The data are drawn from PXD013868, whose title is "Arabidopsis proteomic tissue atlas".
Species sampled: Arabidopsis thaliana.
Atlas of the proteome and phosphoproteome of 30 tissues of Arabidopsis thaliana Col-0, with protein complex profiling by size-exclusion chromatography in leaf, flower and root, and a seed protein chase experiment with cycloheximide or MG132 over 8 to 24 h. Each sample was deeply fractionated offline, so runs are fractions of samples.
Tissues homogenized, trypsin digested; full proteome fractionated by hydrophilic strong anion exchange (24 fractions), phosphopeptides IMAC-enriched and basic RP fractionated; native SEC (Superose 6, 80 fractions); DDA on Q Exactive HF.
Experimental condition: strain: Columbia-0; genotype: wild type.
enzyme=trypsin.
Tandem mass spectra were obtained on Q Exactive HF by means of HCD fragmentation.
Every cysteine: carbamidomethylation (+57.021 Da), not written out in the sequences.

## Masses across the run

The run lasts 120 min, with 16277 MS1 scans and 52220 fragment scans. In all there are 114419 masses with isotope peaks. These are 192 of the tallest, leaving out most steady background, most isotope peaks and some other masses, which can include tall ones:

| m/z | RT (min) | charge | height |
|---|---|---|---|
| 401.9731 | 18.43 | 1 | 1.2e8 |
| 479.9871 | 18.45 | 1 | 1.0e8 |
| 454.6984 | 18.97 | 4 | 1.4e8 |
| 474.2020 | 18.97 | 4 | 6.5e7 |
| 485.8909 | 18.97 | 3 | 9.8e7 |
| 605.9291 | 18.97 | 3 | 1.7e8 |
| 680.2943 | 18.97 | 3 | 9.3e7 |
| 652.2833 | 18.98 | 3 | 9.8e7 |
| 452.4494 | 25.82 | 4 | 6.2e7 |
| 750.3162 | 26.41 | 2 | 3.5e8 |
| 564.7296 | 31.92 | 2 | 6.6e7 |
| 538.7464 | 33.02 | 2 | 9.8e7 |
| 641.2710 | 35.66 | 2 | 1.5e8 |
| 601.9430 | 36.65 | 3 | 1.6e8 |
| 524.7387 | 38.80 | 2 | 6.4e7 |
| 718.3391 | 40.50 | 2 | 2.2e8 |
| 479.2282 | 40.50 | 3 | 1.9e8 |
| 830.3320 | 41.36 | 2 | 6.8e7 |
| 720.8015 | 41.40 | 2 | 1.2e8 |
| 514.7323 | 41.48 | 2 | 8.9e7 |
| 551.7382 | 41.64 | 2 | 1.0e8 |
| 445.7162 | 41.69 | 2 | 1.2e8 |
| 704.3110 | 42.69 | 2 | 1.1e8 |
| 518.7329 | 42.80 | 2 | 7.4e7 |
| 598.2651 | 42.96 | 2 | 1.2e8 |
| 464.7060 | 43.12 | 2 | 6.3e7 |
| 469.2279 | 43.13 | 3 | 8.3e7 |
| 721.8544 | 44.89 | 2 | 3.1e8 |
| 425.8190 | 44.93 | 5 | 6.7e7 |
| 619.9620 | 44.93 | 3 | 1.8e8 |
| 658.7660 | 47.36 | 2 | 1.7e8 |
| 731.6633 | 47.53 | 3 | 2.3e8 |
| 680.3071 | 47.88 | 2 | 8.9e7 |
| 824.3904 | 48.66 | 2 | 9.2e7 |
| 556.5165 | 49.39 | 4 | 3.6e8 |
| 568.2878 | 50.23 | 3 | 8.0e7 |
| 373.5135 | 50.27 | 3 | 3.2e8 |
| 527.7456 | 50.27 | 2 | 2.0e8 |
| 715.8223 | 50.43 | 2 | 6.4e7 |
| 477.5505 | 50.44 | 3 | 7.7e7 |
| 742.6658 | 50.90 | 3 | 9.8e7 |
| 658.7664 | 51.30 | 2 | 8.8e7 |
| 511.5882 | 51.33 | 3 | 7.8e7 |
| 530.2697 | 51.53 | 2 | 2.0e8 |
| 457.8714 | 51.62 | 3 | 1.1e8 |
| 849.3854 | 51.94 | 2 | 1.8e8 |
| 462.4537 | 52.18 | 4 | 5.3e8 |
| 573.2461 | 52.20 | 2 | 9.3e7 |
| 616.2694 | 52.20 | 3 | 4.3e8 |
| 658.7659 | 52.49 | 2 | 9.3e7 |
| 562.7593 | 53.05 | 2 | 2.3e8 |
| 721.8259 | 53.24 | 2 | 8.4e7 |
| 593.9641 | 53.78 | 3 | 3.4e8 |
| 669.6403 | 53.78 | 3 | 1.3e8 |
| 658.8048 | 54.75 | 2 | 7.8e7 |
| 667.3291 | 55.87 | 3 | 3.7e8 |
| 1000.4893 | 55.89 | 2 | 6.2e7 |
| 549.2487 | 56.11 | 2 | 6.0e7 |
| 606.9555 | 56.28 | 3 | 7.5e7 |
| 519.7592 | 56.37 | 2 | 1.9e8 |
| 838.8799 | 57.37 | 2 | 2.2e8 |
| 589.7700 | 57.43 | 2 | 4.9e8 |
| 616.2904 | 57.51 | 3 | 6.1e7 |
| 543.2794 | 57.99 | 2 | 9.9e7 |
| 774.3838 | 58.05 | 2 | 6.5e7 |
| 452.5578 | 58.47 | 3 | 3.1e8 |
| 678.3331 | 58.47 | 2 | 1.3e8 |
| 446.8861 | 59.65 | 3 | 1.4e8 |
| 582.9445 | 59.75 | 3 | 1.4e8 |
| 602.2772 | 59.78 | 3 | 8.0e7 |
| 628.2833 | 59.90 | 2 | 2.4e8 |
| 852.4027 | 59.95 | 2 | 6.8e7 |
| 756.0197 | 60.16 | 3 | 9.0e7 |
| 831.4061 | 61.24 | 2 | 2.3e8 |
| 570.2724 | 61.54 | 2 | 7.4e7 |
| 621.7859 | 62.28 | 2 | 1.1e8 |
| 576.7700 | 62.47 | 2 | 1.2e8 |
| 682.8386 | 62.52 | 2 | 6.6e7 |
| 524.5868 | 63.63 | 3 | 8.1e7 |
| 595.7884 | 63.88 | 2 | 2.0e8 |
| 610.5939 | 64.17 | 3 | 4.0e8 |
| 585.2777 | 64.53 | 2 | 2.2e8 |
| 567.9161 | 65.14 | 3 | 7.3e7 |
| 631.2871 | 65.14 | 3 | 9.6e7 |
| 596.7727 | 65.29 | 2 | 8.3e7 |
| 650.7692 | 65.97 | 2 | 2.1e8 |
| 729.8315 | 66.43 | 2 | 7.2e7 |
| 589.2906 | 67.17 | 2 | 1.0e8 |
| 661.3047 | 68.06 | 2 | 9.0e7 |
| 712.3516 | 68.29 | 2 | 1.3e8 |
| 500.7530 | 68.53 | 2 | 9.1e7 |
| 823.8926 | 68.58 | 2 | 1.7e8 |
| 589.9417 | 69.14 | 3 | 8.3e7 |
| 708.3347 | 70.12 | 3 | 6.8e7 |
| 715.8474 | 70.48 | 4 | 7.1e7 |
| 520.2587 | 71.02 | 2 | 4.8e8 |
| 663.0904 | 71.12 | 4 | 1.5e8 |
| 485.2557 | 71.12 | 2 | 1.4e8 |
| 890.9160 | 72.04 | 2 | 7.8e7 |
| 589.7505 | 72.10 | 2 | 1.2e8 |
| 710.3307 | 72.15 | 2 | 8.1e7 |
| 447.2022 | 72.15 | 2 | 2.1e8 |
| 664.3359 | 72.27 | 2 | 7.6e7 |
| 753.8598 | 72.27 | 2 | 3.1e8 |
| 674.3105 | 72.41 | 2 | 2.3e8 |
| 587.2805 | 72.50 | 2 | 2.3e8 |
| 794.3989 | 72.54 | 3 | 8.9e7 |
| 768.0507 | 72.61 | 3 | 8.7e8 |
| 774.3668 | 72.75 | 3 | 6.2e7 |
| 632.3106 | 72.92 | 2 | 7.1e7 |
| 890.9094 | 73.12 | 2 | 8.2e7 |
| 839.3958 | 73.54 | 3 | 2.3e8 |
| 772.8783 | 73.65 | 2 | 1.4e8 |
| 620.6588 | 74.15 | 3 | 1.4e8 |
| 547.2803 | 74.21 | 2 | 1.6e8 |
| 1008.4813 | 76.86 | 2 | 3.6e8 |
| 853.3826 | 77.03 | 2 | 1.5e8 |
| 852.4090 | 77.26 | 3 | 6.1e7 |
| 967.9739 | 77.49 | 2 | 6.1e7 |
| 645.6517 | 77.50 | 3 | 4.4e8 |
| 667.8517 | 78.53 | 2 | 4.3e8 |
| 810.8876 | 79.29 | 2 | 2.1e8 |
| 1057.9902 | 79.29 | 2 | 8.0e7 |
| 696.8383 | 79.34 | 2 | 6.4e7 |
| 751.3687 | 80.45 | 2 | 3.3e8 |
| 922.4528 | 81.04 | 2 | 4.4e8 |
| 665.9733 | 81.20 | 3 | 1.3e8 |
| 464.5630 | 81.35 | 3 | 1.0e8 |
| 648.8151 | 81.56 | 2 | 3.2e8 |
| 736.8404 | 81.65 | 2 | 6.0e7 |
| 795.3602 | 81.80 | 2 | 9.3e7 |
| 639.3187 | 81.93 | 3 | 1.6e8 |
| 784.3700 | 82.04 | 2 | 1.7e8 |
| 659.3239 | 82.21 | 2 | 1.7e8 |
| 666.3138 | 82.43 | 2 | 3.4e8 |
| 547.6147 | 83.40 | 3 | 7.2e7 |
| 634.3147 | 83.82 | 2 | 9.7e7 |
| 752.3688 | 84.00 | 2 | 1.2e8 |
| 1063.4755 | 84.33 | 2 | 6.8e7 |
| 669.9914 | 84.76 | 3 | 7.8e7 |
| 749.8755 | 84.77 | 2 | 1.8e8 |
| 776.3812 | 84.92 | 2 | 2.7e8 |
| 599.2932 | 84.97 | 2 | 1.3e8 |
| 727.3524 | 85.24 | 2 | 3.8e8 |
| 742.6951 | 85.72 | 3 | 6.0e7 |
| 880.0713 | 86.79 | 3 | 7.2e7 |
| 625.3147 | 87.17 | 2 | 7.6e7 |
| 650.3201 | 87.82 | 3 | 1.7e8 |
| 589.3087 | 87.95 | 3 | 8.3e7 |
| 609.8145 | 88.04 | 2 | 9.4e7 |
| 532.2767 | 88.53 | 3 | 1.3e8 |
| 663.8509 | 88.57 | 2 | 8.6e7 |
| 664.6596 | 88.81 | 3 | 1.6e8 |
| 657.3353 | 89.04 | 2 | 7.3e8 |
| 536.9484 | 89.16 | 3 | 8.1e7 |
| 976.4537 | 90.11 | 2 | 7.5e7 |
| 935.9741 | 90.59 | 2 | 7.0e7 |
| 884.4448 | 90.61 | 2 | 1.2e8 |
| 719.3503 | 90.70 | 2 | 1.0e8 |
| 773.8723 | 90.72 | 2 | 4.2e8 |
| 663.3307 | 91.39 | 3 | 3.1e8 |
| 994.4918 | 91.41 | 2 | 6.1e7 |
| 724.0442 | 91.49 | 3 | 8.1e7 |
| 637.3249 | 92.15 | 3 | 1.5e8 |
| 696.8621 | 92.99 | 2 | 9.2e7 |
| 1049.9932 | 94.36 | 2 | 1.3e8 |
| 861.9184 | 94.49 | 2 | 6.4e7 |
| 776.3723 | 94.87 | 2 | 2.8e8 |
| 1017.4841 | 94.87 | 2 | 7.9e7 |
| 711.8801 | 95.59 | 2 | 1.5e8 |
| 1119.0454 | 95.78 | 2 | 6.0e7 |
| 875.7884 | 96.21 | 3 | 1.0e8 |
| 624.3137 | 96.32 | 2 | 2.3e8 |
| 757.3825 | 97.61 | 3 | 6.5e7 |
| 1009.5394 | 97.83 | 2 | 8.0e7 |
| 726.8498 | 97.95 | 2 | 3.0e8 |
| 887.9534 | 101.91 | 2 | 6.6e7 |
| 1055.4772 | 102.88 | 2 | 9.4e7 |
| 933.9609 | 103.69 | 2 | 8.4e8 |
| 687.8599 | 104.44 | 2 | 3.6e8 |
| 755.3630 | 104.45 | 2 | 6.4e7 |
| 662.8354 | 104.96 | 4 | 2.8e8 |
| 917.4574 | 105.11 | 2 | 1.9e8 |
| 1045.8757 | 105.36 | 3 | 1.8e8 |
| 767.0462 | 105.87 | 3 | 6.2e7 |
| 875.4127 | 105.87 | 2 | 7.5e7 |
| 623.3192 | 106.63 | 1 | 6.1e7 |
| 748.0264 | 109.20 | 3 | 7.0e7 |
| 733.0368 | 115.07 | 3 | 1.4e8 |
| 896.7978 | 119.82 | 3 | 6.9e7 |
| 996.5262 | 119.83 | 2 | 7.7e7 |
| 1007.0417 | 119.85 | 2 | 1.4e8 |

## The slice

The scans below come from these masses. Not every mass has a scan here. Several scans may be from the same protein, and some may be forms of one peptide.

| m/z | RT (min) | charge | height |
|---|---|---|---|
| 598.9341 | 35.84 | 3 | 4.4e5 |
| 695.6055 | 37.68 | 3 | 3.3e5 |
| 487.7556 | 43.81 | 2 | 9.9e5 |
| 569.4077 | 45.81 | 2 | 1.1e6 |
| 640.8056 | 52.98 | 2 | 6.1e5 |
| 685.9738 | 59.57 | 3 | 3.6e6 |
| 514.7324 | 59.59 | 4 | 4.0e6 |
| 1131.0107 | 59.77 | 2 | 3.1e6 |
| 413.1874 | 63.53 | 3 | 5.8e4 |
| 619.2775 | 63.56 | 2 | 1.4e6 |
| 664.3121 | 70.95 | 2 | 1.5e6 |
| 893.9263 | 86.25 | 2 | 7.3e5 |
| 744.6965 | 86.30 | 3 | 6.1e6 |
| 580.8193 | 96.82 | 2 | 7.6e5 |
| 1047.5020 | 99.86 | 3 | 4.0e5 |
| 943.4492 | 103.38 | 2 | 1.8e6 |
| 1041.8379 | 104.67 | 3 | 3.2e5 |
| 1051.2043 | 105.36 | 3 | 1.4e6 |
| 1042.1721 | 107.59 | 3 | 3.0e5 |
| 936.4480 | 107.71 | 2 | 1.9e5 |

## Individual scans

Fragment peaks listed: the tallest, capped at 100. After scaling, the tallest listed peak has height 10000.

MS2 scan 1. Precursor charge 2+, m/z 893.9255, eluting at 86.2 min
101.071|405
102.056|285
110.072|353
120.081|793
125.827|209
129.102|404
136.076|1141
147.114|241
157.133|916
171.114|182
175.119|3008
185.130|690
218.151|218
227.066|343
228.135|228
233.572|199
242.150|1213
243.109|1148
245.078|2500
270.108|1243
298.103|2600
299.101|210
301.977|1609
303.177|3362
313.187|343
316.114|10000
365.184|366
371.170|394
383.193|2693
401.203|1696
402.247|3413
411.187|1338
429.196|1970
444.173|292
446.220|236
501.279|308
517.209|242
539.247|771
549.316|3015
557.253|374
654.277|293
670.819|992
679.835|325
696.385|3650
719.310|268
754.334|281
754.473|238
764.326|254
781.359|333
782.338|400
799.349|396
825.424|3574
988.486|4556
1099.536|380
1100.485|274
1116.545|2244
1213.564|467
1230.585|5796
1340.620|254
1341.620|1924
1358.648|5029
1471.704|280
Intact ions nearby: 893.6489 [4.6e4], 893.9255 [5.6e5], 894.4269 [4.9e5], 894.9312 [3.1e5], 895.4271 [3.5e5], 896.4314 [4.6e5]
First choice: EDAIQNQYEFFVQR (confidence 99%)
Source protein: Two-on-two hemoglobin-3 (GLB3, Q67XG0)
Peaks accounted for: 101.071 (Imm-Q), 102.056 (a(1)), 120.081 (Imm-F), 136.076 (Imm-Y), 157.133 (internal AI-CO), 175.119 (y(1)), 185.130 (internal AI), 227.066 (b(2)-H2O), 228.135 (internal VQ), 242.150 (internal IQ), 243.109 (internal QN), 245.078 (b(2)), 298.103 (b(3)-H2O), 303.177 (y(2)), 313.187 (internal AIQ), 316.114 (b(3)), 371.170 (internal QNQ), 401.203 (a(4)), 402.247 (y(3)), 411.187 (b(4)-H2O), 429.196 (b(4)), 539.247 (b(5)-H2O), 549.316 (y(4)), 557.253 (b(5)), 654.277 (b(6)-NH3), 670.819 (y(10)-H2O++), 679.835 (y(10)++), 696.385 (y(5)), 781.359 (b(7)-H2O), 782.338 (b(7)-NH3), 799.349 (b(7)), 825.424 (y(6)), 988.486 (y(7)), 1099.536 (y(8)-NH3), 1116.545 (y(8)), 1213.564 (y(9)-NH3), 1230.585 (y(9)), 1340.620 (y(10)-H2O), 1341.620 (y(10)-NH3), 1358.648 (y(10))

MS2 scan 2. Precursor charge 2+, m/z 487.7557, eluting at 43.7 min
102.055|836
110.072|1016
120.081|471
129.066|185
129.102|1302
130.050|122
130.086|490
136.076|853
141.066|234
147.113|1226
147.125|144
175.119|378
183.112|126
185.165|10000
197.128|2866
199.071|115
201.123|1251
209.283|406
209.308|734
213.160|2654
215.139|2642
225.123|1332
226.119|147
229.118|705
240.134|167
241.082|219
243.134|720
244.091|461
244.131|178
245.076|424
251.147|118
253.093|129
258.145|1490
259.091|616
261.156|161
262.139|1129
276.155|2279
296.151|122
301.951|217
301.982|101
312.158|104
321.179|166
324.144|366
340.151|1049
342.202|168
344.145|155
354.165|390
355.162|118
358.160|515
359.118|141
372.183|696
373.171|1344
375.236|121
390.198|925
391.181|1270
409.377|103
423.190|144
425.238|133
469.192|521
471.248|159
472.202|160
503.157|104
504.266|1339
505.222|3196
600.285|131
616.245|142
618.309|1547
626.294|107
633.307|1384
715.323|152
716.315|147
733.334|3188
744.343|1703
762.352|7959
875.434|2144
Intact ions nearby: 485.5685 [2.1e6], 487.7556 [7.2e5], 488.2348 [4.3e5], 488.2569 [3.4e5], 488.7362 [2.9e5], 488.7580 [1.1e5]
First choice: VIEELDEK (confidence 99%)
Source protein: Structural maintenance of chromosomes protein 2-1 (SMC2-1, Q9C5Y4) (or a close relative)
Peaks accounted for: 102.055 (Imm-E), 129.102 (y(1)-H2O), 130.086 (y(1)-NH3), 147.113 (y(1)), 185.165 (a(2)), 201.123 (internal LD-CO), 213.160 (b(2)), 229.118 (internal LD), 241.082 (internal EE-H2O), 245.076 (internal DE), 258.145 (y(2)-H2O), 259.091 (internal EE), 276.155 (y(2)), 342.202 (b(3)), 373.171 (y(3)-H2O), 391.181 (y(3)), 471.248 (b(4)), 504.266 (y(4)), 633.307 (y(5)), 744.343 (y(6)-H2O), 762.352 (y(6)), 875.434 (y(7))
Likely interfering peptide: ELDLDQDK [z=2] - 243.134 (b(2)), 262.139 (y(2)), 358.160 (b(3)), 390.198 (y(3)), 505.222 (y(4)), 618.309 (y(5)), 733.334 (y(6))

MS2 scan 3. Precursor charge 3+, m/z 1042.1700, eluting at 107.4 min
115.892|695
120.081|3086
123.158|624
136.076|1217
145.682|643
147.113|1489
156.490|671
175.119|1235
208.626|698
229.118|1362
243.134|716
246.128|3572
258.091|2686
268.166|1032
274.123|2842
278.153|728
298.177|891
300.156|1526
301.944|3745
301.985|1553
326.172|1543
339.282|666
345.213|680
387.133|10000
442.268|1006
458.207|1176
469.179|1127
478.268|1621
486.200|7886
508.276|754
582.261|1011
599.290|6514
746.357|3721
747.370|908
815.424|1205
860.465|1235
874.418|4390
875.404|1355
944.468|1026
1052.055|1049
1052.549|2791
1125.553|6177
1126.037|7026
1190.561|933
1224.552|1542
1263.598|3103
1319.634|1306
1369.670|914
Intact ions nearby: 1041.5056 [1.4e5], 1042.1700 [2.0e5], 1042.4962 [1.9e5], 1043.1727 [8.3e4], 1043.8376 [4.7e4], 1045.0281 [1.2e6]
First choice: CPEVLFQPSLVGMEAAGIHETTYN[+0.9840]SIMK via the M+1 peak (confidence 90%)
Source protein: Actin-11 (ACT11, P53496)
Peaks accounted for: 120.081 (Imm-F), 136.076 (Imm-Y), 147.113 (y(1)), 229.118 (internal EV), 258.091 (b(2)), 278.153 (y(2)), 298.177 (internal PSL), 326.172 (internal PEV), 387.133 (b(3)), 458.207 (a(4)), 478.268 (y(4)), 486.200 (b(4)), 599.290 (b(5)), 746.357 (b(6)), 874.418 (b(7)), 1125.553 (y(21)++), 1224.552 (y(10)), 1319.634 (y(24)++)

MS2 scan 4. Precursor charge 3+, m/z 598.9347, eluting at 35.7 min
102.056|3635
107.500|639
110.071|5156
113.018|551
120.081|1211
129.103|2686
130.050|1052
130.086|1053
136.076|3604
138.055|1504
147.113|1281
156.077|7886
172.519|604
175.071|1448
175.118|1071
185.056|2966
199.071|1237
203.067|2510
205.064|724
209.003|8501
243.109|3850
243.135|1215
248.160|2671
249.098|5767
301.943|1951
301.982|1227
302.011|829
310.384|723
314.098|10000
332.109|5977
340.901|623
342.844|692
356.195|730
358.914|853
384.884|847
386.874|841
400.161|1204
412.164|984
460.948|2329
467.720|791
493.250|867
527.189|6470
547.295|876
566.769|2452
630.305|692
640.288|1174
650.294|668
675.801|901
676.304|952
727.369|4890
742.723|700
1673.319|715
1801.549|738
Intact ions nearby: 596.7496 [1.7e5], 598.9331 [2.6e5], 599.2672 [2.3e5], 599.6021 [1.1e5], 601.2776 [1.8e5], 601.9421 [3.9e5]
First choice: DSEIAM[+15.9949]GGYQPHHLSH (confidence 99%)
Source protein: Phospholipase D alpha 1 (PLDALPHA1, Q38882)
Peaks accounted for: 102.056 (Imm-E), 110.071 (Imm-H), 136.076 (Imm-Y), 156.077 (y(1)), 175.071 (a(2)), 185.056 (b(2)-H2O), 203.067 (b(2)), 205.064 (internal M[+15.9949]G), 243.109 (y(2)), 243.135 (internal EI), 314.098 (b(3)-H2O), 332.109 (b(3)), 356.195 (y(3)), 493.250 (y(4)), 566.769 (y(10)++), 630.305 (y(5)), 640.288 (y(11)++), 675.801 (y(12)++), 676.304 (y(12)++ isotope), 727.369 (y(6))

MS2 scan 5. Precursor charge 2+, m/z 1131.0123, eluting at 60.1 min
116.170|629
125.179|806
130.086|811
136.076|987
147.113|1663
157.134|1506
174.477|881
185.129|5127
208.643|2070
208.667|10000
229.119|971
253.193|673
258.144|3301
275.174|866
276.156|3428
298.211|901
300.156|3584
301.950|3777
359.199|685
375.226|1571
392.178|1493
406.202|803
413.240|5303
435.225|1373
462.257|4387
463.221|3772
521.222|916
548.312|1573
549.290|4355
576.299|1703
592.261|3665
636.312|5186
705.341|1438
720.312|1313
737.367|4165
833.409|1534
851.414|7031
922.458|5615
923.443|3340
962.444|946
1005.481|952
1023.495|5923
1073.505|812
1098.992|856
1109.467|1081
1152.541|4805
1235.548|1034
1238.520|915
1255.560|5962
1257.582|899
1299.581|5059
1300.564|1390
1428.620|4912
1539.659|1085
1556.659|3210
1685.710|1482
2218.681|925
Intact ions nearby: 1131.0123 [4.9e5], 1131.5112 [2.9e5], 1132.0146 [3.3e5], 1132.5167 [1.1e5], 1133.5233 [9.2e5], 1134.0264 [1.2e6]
First choice: IALDYEQEM[+15.9949]ETANTSSSVEK (confidence 99%)
Source protein: Actin-11 (ACT11, P53496)
Peaks accounted for: 130.086 (y(1)-NH3), 136.076 (Imm-Y), 147.113 (y(1)), 157.134 (a(2)), 185.129 (b(2)), 229.119 (internal LD), 258.144 (y(2)-H2O), 276.156 (y(2)), 298.211 (b(3)), 300.156 (internal ALD), 375.226 (y(3)), 413.240 (b(4)), 462.257 (y(4)), 463.221 (internal ALDY), 521.222 (internal LDYE), 548.312 (a(5)), 549.290 (y(5)), 576.299 (b(5)), 636.312 (y(6)), 705.341 (b(6)), 737.367 (y(7)), 833.409 (b(7)), 851.414 (y(8)), 922.458 (y(9)), 962.444 (b(8)), 1005.481 (y(10)-H2O), 1023.495 (y(10)), 1109.467 (b(9)), 1152.541 (y(11)), 1238.520 (b(10)), 1299.581 (y(12)), 1428.620 (y(13)), 1539.659 (y(14)-NH3), 1556.659 (y(14)), 1685.710 (y(15))

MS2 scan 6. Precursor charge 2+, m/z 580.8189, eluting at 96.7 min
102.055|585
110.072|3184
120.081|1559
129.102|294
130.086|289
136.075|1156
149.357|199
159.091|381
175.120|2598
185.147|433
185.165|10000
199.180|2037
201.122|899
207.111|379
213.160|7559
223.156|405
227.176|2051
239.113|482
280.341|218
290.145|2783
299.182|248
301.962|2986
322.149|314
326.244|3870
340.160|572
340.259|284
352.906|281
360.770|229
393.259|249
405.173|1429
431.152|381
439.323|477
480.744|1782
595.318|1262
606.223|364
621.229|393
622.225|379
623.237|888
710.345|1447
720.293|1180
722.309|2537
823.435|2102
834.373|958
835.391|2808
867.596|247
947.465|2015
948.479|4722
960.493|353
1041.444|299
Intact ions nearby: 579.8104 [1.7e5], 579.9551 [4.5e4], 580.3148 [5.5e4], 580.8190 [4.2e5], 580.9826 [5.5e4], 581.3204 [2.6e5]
First choice: VLLLVW[+31.9898]DDR (confidence 60%); or VILLVW[+31.9898]DDR (confidence 30%)
I/L variants: identical fragment masses.
Source protein: Phospholipase D alpha 1 (PLDALPHA1, Q38882) (or a close relative)
Peaks accounted for (top candidate): 159.091 (Imm-W), 175.120 (y(1)), 185.165 (a(2)), 199.180 (internal LL-CO), 213.160 (b(2)), 227.176 (internal LL), 290.145 (y(2)), 326.244 (b(3)), 340.259 (internal LLL), 405.173 (y(3)), 439.323 (b(4)), 606.223 (y(4)-NH3), 623.237 (y(4)), 722.309 (y(5)), 835.391 (y(6)), 948.479 (y(7))

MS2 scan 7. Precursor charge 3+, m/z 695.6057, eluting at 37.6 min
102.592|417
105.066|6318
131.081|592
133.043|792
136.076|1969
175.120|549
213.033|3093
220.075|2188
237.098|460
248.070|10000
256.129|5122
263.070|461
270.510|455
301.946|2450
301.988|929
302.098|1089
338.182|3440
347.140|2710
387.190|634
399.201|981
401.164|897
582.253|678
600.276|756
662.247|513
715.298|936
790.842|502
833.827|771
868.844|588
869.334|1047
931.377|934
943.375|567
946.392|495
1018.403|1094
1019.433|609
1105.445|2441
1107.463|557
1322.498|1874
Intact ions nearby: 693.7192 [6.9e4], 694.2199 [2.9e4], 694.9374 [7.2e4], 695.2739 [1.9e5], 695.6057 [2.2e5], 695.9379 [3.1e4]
First choice: SCVADDLGCSSSEDNSHDK via the M+2 peak (confidence 99%)
Source protein: Helicase-like transcription factor CHR28 (CHR28, Q94BR5)
Peaks accounted for: 133.043 (Imm-C(cam)), 220.075 (a(2)), 248.070 (b(2)), 302.098 (internal ADD), 347.140 (b(3)), 399.201 (y(3)), 600.276 (y(5)), 715.298 (y(6)), 868.844 (y(16)++), 931.377 (y(8)), 1018.403 (y(9)), 1105.445 (y(10)), 1322.498 (y(12))

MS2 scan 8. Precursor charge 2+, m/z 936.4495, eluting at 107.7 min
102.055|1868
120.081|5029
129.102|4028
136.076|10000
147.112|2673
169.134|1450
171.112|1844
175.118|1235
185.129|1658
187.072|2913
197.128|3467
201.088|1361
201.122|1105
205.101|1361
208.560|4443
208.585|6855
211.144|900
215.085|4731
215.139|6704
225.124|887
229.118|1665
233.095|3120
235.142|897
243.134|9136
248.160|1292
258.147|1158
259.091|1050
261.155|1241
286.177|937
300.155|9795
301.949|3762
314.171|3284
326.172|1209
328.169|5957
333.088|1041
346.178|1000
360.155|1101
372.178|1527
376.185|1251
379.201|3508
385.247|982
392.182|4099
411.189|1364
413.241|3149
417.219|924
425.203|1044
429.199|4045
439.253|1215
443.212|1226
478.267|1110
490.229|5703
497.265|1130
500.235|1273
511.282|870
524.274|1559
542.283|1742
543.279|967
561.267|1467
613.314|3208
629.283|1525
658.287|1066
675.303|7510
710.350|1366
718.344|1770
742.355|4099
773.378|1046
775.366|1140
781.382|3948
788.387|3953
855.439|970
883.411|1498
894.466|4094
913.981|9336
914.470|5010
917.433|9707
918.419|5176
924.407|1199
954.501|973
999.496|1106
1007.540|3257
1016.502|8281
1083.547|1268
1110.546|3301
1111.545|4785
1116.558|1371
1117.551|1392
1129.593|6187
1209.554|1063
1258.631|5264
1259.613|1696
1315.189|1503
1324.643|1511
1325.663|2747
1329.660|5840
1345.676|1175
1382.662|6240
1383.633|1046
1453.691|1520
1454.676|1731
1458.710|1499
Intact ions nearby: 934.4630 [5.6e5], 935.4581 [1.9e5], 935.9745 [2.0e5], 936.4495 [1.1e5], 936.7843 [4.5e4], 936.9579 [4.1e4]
First choice: MTLAEDVNLEEFVMTK via the M+2 peak (confidence 95%)
Source protein: 26S proteasome regulatory subunit 4 homolog B (RPT2B, Q9SL67)
Peaks accounted for: 102.055 (Imm-E), 120.081 (Imm-F), 129.102 (y(1)-H2O), 147.112 (y(1)), 205.101 (a(2)), 215.085 (b(2)-H2O), 233.095 (b(2)), 248.160 (y(2)), 328.169 (b(3)-H2O), 346.178 (b(3)), 379.201 (y(3)), 417.219 (b(4)), 478.267 (y(4)), 718.344 (y(12)-H2O++), 742.355 (b(7)-H2O), 883.411 (y(7)), 1110.546 (y(9)), 1111.545 (y(9) isotope), 1324.643 (y(11)), 1453.691 (y(12))

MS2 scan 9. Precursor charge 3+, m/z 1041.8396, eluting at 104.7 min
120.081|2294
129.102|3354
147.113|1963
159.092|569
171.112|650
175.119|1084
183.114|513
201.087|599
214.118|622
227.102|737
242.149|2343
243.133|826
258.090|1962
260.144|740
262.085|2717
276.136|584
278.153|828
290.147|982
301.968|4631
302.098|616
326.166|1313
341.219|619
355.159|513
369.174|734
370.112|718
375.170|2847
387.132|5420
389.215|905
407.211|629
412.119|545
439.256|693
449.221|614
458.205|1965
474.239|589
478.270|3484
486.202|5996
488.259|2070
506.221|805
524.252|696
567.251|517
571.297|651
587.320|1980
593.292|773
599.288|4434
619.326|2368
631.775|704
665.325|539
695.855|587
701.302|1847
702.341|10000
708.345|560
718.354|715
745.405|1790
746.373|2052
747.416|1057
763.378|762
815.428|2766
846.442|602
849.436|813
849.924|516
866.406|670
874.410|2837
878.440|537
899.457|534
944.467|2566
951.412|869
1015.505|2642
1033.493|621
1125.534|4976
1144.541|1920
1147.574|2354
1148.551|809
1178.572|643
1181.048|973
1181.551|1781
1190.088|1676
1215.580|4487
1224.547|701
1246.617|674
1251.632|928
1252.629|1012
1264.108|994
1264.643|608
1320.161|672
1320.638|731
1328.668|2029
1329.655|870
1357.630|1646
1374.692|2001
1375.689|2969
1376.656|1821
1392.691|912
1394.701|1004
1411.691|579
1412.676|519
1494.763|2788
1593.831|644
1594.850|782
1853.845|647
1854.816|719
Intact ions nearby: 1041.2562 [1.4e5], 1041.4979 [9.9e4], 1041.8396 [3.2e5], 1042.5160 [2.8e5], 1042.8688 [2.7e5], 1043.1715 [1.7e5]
First choice: CPEVLFQPSLVGMEAAGIHETTYN[+0.9840]SIMK (confidence 90%)
Source protein: Actin-11 (ACT11, P53496)
Peaks accounted for: 120.081 (Imm-F), 129.102 (y(1)-H2O), 147.113 (y(1)), 242.149 (internal AGI), 258.090 (b(2)), 260.144 (y(2)-H2O), 278.153 (y(2)), 387.132 (b(3)), 389.215 (internal LFQ), 439.256 (internal PEVL), 458.205 (a(4)), 478.270 (y(4)), 486.202 (b(4)), 593.292 (y(5)), 599.288 (b(5)), 874.410 (b(7)), 1033.493 (y(19)++), 1125.534 (y(21)++), 1181.048 (y(22)-NH3++), 1181.551 (y(22)-NH3++ isotope), 1224.547 (y(10)), 1252.629 (b(11)-H2O), 1320.638 (y(11)-NH3), 1376.656 (y(12)-H2O), 1853.845 (y(17))

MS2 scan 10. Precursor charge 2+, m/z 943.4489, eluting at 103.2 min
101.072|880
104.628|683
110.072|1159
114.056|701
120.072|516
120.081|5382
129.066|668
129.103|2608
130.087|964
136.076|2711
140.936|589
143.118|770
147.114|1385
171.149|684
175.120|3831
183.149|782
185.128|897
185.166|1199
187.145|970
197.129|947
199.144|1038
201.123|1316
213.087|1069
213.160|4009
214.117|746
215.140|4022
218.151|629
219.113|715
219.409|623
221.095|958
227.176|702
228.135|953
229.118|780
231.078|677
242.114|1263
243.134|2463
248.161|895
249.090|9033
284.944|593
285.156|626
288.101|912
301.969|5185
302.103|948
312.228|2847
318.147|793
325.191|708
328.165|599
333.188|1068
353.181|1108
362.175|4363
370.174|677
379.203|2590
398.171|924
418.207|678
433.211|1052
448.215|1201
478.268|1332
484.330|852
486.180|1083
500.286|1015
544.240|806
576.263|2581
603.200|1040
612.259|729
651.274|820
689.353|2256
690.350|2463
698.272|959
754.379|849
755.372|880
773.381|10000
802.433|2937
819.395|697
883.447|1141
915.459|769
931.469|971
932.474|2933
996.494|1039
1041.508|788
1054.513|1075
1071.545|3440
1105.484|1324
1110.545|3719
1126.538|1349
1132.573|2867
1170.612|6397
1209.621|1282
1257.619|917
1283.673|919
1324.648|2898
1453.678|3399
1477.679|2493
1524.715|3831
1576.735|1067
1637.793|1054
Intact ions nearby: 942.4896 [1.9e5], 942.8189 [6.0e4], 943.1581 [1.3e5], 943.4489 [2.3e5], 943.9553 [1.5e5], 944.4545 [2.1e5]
First choice: M[+15.9949]TLAEDVNLEEFVMTK (confidence 99%)
Source protein: 26S proteasome regulatory subunit 4 homolog B (RPT2B, Q9SL67)
Peaks accounted for: 120.081 (Imm-F), 129.103 (y(1)-H2O), 130.087 (y(1)-NH3), 147.114 (y(1)), 221.095 (a(2)), 231.078 (b(2)-H2O), 248.161 (y(2)), 249.090 (b(2)), 362.175 (b(3)), 379.203 (y(3)), 433.211 (b(4)), 478.268 (y(4)), 544.240 (b(5)-H2O), 754.379 (y(6)), 819.395 (y(14)++), 996.494 (y(8)), 1110.545 (y(9)), 1209.621 (y(10)), 1324.648 (y(11)), 1453.678 (y(12)), 1524.715 (y(13)), 1637.793 (y(14))

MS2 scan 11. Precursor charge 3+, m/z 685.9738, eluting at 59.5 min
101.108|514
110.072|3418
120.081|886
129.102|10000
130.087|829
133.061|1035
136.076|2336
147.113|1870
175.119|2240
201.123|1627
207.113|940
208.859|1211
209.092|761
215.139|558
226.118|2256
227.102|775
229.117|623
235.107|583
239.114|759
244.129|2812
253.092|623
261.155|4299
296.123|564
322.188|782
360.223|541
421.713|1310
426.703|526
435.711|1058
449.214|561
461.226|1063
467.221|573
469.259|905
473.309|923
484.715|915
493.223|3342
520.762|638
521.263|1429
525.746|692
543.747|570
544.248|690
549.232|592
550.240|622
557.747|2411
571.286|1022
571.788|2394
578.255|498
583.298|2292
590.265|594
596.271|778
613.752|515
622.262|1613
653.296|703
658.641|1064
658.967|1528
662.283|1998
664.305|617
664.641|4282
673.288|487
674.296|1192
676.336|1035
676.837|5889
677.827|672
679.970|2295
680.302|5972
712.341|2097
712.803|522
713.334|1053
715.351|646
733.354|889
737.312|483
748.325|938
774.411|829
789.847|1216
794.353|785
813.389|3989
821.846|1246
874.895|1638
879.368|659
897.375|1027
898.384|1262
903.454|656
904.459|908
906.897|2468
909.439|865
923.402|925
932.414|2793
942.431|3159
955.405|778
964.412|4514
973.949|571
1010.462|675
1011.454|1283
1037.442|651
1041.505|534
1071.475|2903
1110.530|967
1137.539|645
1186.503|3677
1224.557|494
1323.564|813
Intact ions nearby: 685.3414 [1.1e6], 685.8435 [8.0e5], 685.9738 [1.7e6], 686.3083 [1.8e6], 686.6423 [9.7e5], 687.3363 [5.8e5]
First choice: KDGLM[+15.9949]ATHDEETENFFR (confidence 99%)
Source protein: Phospholipase D alpha 1 (PLDALPHA1, Q38882) (or a close relative)
Peaks accounted for: 101.108 (a(1)), 110.072 (Imm-H), 120.081 (Imm-F), 175.119 (y(1)), 226.118 (b(2)-H2O), 227.102 (b(2)-NH3), 239.114 (internal TH), 244.129 (b(2)), 253.092 (internal HD), 322.188 (y(2)), 426.703 (b(8)-H2O++), 435.711 (b(8)++), 469.259 (y(3)), 484.715 (b(9)-NH3++), 493.223 (b(9)++), 544.248 (b(5)-NH3), 549.232 (b(10)-NH3++), 557.747 (b(10)++), 583.298 (y(4)), 613.752 (b(11)-NH3++), 622.262 (b(11)++), 662.283 (y(10)++), 664.641 (p-CH4SO+++), 679.970 (p-H2O+++), 680.302 (p-NH3+++), 712.341 (y(5)), 712.803 (y(11)++), 715.351 (b(7)-H2O), 733.354 (b(7)), 737.312 (b(13)++), 748.325 (y(12)++), 789.847 (y(13)-CH4SO++), 813.389 (y(6)), 821.846 (y(13)++), 874.895 (y(15)-CH4SO++), 898.384 (y(15)-NH3++), 906.897 (y(15)++), 932.414 (y(16)-CH4SO++), 942.431 (y(7)), 955.405 (y(16)-H2O++), 964.412 (y(16)++), 1071.475 (y(8)), 1186.503 (y(9)), 1323.564 (y(10))
Likely interfering peptide: EVTHEWDLVNK [z=2] - 147.113 (y(1)), 229.117 (b(2)), 261.155 (y(2)), 360.223 (y(3)), 467.221 (b(4)), 473.309 (y(4)), 596.271 (b(5)), 774.411 (y(6)), 897.375 (b(7)), 903.454 (y(7)), 1010.462 (b(8))

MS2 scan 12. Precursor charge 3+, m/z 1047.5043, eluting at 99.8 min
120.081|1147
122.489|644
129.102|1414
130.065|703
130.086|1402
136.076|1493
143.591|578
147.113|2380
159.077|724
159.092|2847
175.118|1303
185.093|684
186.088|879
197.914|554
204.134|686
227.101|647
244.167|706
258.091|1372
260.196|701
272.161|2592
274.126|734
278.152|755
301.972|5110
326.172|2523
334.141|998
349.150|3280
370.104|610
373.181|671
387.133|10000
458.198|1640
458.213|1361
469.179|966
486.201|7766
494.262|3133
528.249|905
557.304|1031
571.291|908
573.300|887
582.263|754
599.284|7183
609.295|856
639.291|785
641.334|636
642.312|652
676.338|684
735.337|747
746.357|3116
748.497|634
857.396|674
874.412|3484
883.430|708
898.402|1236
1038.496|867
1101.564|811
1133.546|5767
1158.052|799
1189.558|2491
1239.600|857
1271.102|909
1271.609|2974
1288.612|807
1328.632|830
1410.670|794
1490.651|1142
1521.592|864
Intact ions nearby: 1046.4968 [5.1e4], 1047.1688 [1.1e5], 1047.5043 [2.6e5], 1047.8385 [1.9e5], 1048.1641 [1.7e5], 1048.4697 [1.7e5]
First choice: CPEVLFQPSLVGMEAAGIHETTYN[+0.9840]SIM[+15.9949]K via the M+1 peak (confidence 90%)
Source protein: Actin-11 (ACT11, P53496)
Peaks accounted for: 120.081 (Imm-F), 129.102 (y(1)-H2O), 130.086 (y(1)-NH3), 136.076 (Imm-Y), 147.113 (y(1)), 185.093 (internal PS), 227.101 (internal PE), 258.091 (b(2)), 326.172 (internal PEV), 387.133 (b(3)), 486.201 (b(4)), 494.262 (y(4)), 571.291 (a(5)), 599.284 (b(5)), 609.295 (y(5)), 746.357 (b(6)), 857.396 (b(7)-NH3), 874.412 (b(7)), 898.402 (y(16)-NH3++), 1133.546 (y(21)++), 1271.102 (y(23)++), 1271.609 (y(23)++ isotope), 1410.670 (y(12))

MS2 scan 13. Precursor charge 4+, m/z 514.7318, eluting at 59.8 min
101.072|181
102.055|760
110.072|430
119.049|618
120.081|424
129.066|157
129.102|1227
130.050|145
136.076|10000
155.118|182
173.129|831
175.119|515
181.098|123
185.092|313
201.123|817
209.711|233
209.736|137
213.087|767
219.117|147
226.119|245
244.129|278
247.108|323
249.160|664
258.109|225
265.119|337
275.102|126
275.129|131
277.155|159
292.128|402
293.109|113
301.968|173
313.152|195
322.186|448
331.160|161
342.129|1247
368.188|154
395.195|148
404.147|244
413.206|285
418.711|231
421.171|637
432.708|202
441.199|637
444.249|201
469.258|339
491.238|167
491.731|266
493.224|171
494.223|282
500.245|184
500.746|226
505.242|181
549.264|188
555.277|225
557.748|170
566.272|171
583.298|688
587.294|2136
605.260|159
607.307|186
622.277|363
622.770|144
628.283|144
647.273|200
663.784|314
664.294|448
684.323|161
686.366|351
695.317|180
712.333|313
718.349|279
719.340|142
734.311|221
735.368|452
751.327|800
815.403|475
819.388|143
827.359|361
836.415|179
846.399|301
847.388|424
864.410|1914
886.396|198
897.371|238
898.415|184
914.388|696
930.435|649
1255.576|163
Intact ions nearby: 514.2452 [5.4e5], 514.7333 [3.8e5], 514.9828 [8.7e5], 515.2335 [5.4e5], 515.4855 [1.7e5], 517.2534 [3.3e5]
The same neutral mass as scan 11, in a different charge state and at about the same time. Recurring here: that scan's b(2), b(9)++, b(10)++, y(1), y(2), y(3), y(4) and y(5).
First choice: KDGLM[+15.9949]ATHDEETENFFR (confidence 90%)
Source protein: Phospholipase D alpha 1 (PLDALPHA1, Q38882) (or a close relative)
Peaks accounted for: 102.055 (Imm-E), 110.072 (Imm-H), 120.081 (Imm-F), 175.119 (y(1)), 226.119 (b(2)-H2O), 244.129 (b(2)), 322.186 (y(2)), 469.258 (y(3)), 493.224 (b(9)++), 557.748 (b(10)++), 566.272 (y(4)-NH3), 583.298 (y(4)), 663.784 (b(12)-H2O++), 695.317 (y(5)-NH3), 712.333 (y(5))

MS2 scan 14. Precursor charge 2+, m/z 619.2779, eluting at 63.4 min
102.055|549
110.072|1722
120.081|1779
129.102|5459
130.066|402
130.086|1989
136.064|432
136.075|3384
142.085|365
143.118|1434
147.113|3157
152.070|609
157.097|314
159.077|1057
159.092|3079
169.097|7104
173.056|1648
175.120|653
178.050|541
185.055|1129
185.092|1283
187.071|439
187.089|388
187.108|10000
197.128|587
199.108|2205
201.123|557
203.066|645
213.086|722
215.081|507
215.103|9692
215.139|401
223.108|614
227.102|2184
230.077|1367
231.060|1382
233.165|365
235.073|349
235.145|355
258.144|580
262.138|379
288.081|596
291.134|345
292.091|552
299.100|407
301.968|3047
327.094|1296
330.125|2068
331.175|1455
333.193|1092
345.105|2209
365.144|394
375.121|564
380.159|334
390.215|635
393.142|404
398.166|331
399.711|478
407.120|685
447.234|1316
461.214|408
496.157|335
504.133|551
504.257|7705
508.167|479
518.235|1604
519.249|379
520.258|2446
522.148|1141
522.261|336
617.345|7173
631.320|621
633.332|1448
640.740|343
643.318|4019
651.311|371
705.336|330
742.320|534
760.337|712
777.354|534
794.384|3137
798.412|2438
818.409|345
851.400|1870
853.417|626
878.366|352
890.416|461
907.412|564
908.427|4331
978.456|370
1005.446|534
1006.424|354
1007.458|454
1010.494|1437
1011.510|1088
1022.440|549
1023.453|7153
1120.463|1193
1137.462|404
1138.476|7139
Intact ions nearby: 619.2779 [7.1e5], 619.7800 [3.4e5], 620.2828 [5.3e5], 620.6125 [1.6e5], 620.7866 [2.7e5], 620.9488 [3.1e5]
First choice: VDDW[+31.9898]VSNWGK (confidence 85%)
Source protein: CASP-like protein 4A3 (At2g36330, Q84WP5) (or a close relative)
Peaks accounted for: 129.102 (y(1)-H2O), 130.086 (y(1)-NH3), 147.113 (y(1)), 159.092 (Imm-W), 187.108 (a(2)), 215.103 (b(2)), 390.215 (y(3)), 504.257 (y(4)), 890.416 (y(7)-H2O), 908.427 (y(7)), 1005.446 (y(8)-H2O), 1006.424 (y(8)-NH3), 1023.453 (y(8)), 1120.463 (y(9)-H2O), 1138.476 (y(9))

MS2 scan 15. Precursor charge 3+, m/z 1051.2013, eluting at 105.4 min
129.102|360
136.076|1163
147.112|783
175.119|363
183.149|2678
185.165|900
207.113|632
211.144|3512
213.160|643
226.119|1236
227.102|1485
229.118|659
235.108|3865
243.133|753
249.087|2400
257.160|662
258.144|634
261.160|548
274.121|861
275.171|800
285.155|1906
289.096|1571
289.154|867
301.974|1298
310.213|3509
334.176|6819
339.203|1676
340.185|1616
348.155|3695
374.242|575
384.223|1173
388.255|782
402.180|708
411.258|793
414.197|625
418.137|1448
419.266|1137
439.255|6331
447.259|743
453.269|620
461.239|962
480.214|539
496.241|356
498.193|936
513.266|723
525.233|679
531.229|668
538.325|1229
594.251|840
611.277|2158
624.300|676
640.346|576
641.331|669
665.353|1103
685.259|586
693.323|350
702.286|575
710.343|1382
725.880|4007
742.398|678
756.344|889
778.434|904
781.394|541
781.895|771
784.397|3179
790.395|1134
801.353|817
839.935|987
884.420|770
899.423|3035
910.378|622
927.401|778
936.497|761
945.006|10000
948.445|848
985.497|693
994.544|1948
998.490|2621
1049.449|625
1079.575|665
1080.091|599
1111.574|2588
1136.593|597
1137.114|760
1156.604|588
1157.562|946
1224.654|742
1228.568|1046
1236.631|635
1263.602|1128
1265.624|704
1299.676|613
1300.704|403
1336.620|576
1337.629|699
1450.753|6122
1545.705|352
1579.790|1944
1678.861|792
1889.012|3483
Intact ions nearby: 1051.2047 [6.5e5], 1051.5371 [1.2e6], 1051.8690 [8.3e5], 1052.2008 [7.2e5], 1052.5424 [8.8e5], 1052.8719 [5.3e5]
First choice: none found

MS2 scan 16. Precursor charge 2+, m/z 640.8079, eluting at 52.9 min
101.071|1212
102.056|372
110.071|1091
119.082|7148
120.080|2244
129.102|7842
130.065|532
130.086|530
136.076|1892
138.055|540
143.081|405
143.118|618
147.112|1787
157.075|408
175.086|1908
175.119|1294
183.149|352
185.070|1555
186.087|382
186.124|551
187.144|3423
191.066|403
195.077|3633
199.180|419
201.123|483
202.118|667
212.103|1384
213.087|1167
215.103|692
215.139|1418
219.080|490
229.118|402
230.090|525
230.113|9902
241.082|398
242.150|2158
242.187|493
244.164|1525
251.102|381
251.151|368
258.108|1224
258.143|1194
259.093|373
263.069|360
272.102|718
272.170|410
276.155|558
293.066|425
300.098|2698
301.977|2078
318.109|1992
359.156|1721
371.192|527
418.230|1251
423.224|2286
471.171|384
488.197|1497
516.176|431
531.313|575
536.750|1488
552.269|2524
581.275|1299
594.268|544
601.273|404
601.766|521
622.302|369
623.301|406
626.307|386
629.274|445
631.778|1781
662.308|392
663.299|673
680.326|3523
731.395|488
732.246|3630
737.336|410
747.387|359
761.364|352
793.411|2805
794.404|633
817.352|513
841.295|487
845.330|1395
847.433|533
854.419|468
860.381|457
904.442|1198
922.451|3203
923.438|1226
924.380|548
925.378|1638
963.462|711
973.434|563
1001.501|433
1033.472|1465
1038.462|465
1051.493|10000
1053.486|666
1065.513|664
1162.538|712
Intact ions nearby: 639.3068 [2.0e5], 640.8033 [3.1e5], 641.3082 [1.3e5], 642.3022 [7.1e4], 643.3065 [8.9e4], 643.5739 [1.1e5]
First choice: TQEEIQEFEK (confidence 90%)
Source protein: Structural maintenance of chromosomes protein 2-1 (SMC2-1, Q9C5Y4)
Peaks accounted for: 101.071 (Imm-Q), 102.056 (Imm-E), 120.080 (Imm-F), 129.102 (y(1)-H2O), 130.086 (y(1)-NH3), 147.112 (y(1)), 202.118 (a(2)), 212.103 (b(2)-H2O), 213.087 (b(2)-NH3), 230.113 (b(2)), 258.143 (y(2)-H2O), 276.155 (y(2)), 359.156 (b(3)), 371.192 (internal EIQ), 423.224 (y(3)), 471.171 (b(4)-NH3), 488.197 (b(4)), 552.269 (y(4)), 581.275 (y(9)-H2O++), 662.308 (y(5)-H2O), 663.299 (y(5)-NH3), 680.326 (y(5)), 793.411 (y(6)), 904.442 (y(7)-H2O), 922.451 (y(7)), 1051.493 (y(8))

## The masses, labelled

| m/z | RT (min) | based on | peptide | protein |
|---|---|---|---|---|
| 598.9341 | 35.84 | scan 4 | DSEIAM[+15.9949]GGYQPHHLSH | PLDALPHA1 |
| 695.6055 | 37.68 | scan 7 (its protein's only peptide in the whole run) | SCVADDLGCSSSEDNSHDK via the M+2 peak | CHR28 (rests on one peptide) |
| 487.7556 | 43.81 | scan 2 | VIEELDEK | SMC2-1 (or a close relative) |
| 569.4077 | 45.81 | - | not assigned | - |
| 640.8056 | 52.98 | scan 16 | TQEEIQEFEK | SMC2-1 |
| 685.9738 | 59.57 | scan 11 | KDGLM[+15.9949]ATHDEETENFFR | PLDALPHA1 (or a close relative) |
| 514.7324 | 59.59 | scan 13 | KDGLM[+15.9949]ATHDEETENFFR | PLDALPHA1 (or a close relative) |
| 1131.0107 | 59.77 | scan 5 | IALDYEQEM[+15.9949]ETANTSSSVEK | ACT11 |
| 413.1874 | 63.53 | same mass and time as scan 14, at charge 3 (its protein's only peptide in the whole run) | VDDW[+31.9898]VSNWGK | At2g36330 (or a close relative) (rests on one peptide) |
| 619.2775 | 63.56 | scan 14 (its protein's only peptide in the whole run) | VDDW[+31.9898]VSNWGK | At2g36330 (or a close relative) (rests on one peptide) |
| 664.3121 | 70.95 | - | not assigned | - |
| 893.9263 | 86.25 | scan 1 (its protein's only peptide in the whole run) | EDAIQNQYEFFVQR | GLB3 (rests on one peptide) |
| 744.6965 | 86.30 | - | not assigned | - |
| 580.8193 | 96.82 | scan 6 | VLLLVW[+31.9898]DDR (I or L uncertain) | PLDALPHA1 (or a close relative) |
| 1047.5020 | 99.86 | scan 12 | CPEVLFQPSLVGMEAAGIHETTYN[+0.9840]SIM[+15.9949]K via the M+1 peak | ACT11 |
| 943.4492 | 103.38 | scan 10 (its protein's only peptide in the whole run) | M[+15.9949]TLAEDVNLEEFVMTK | RPT2B (rests on one peptide) |
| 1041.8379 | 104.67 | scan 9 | CPEVLFQPSLVGMEAAGIHETTYN[+0.9840]SIMK | ACT11 |
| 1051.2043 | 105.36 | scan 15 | not assigned | - |
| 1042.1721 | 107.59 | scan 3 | CPEVLFQPSLVGMEAAGIHETTYN[+0.9840]SIMK via the M+1 peak | ACT11 |
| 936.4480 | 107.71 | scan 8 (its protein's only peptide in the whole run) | MTLAEDVNLEEFVMTK via the M+2 peak | RPT2B (rests on one peptide) |

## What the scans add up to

- Scans 2 and 16: 2 peptides of Structural maintenance of chromosomes protein 2-1 (SMC2-1, Q9C5Y4). These scans cover residues 270-279 and 1016-1023 of its 1175 residues. 1 of the peptides could also come from a close relative.
- Scans 3, 5, 9 and 12: 2 peptides of Actin-11 (ACT11, P53496). These scans cover residues 221-240 and 259-286 of its 377 residues.
- Scans 4, 6, 11 and 13: 3 peptides of Phospholipase D alpha 1 (PLDALPHA1, Q38882). These scans cover residues 268-276, 284-300 and 689-704 of its 810 residues. 2 of the peptides could also come from a close relative.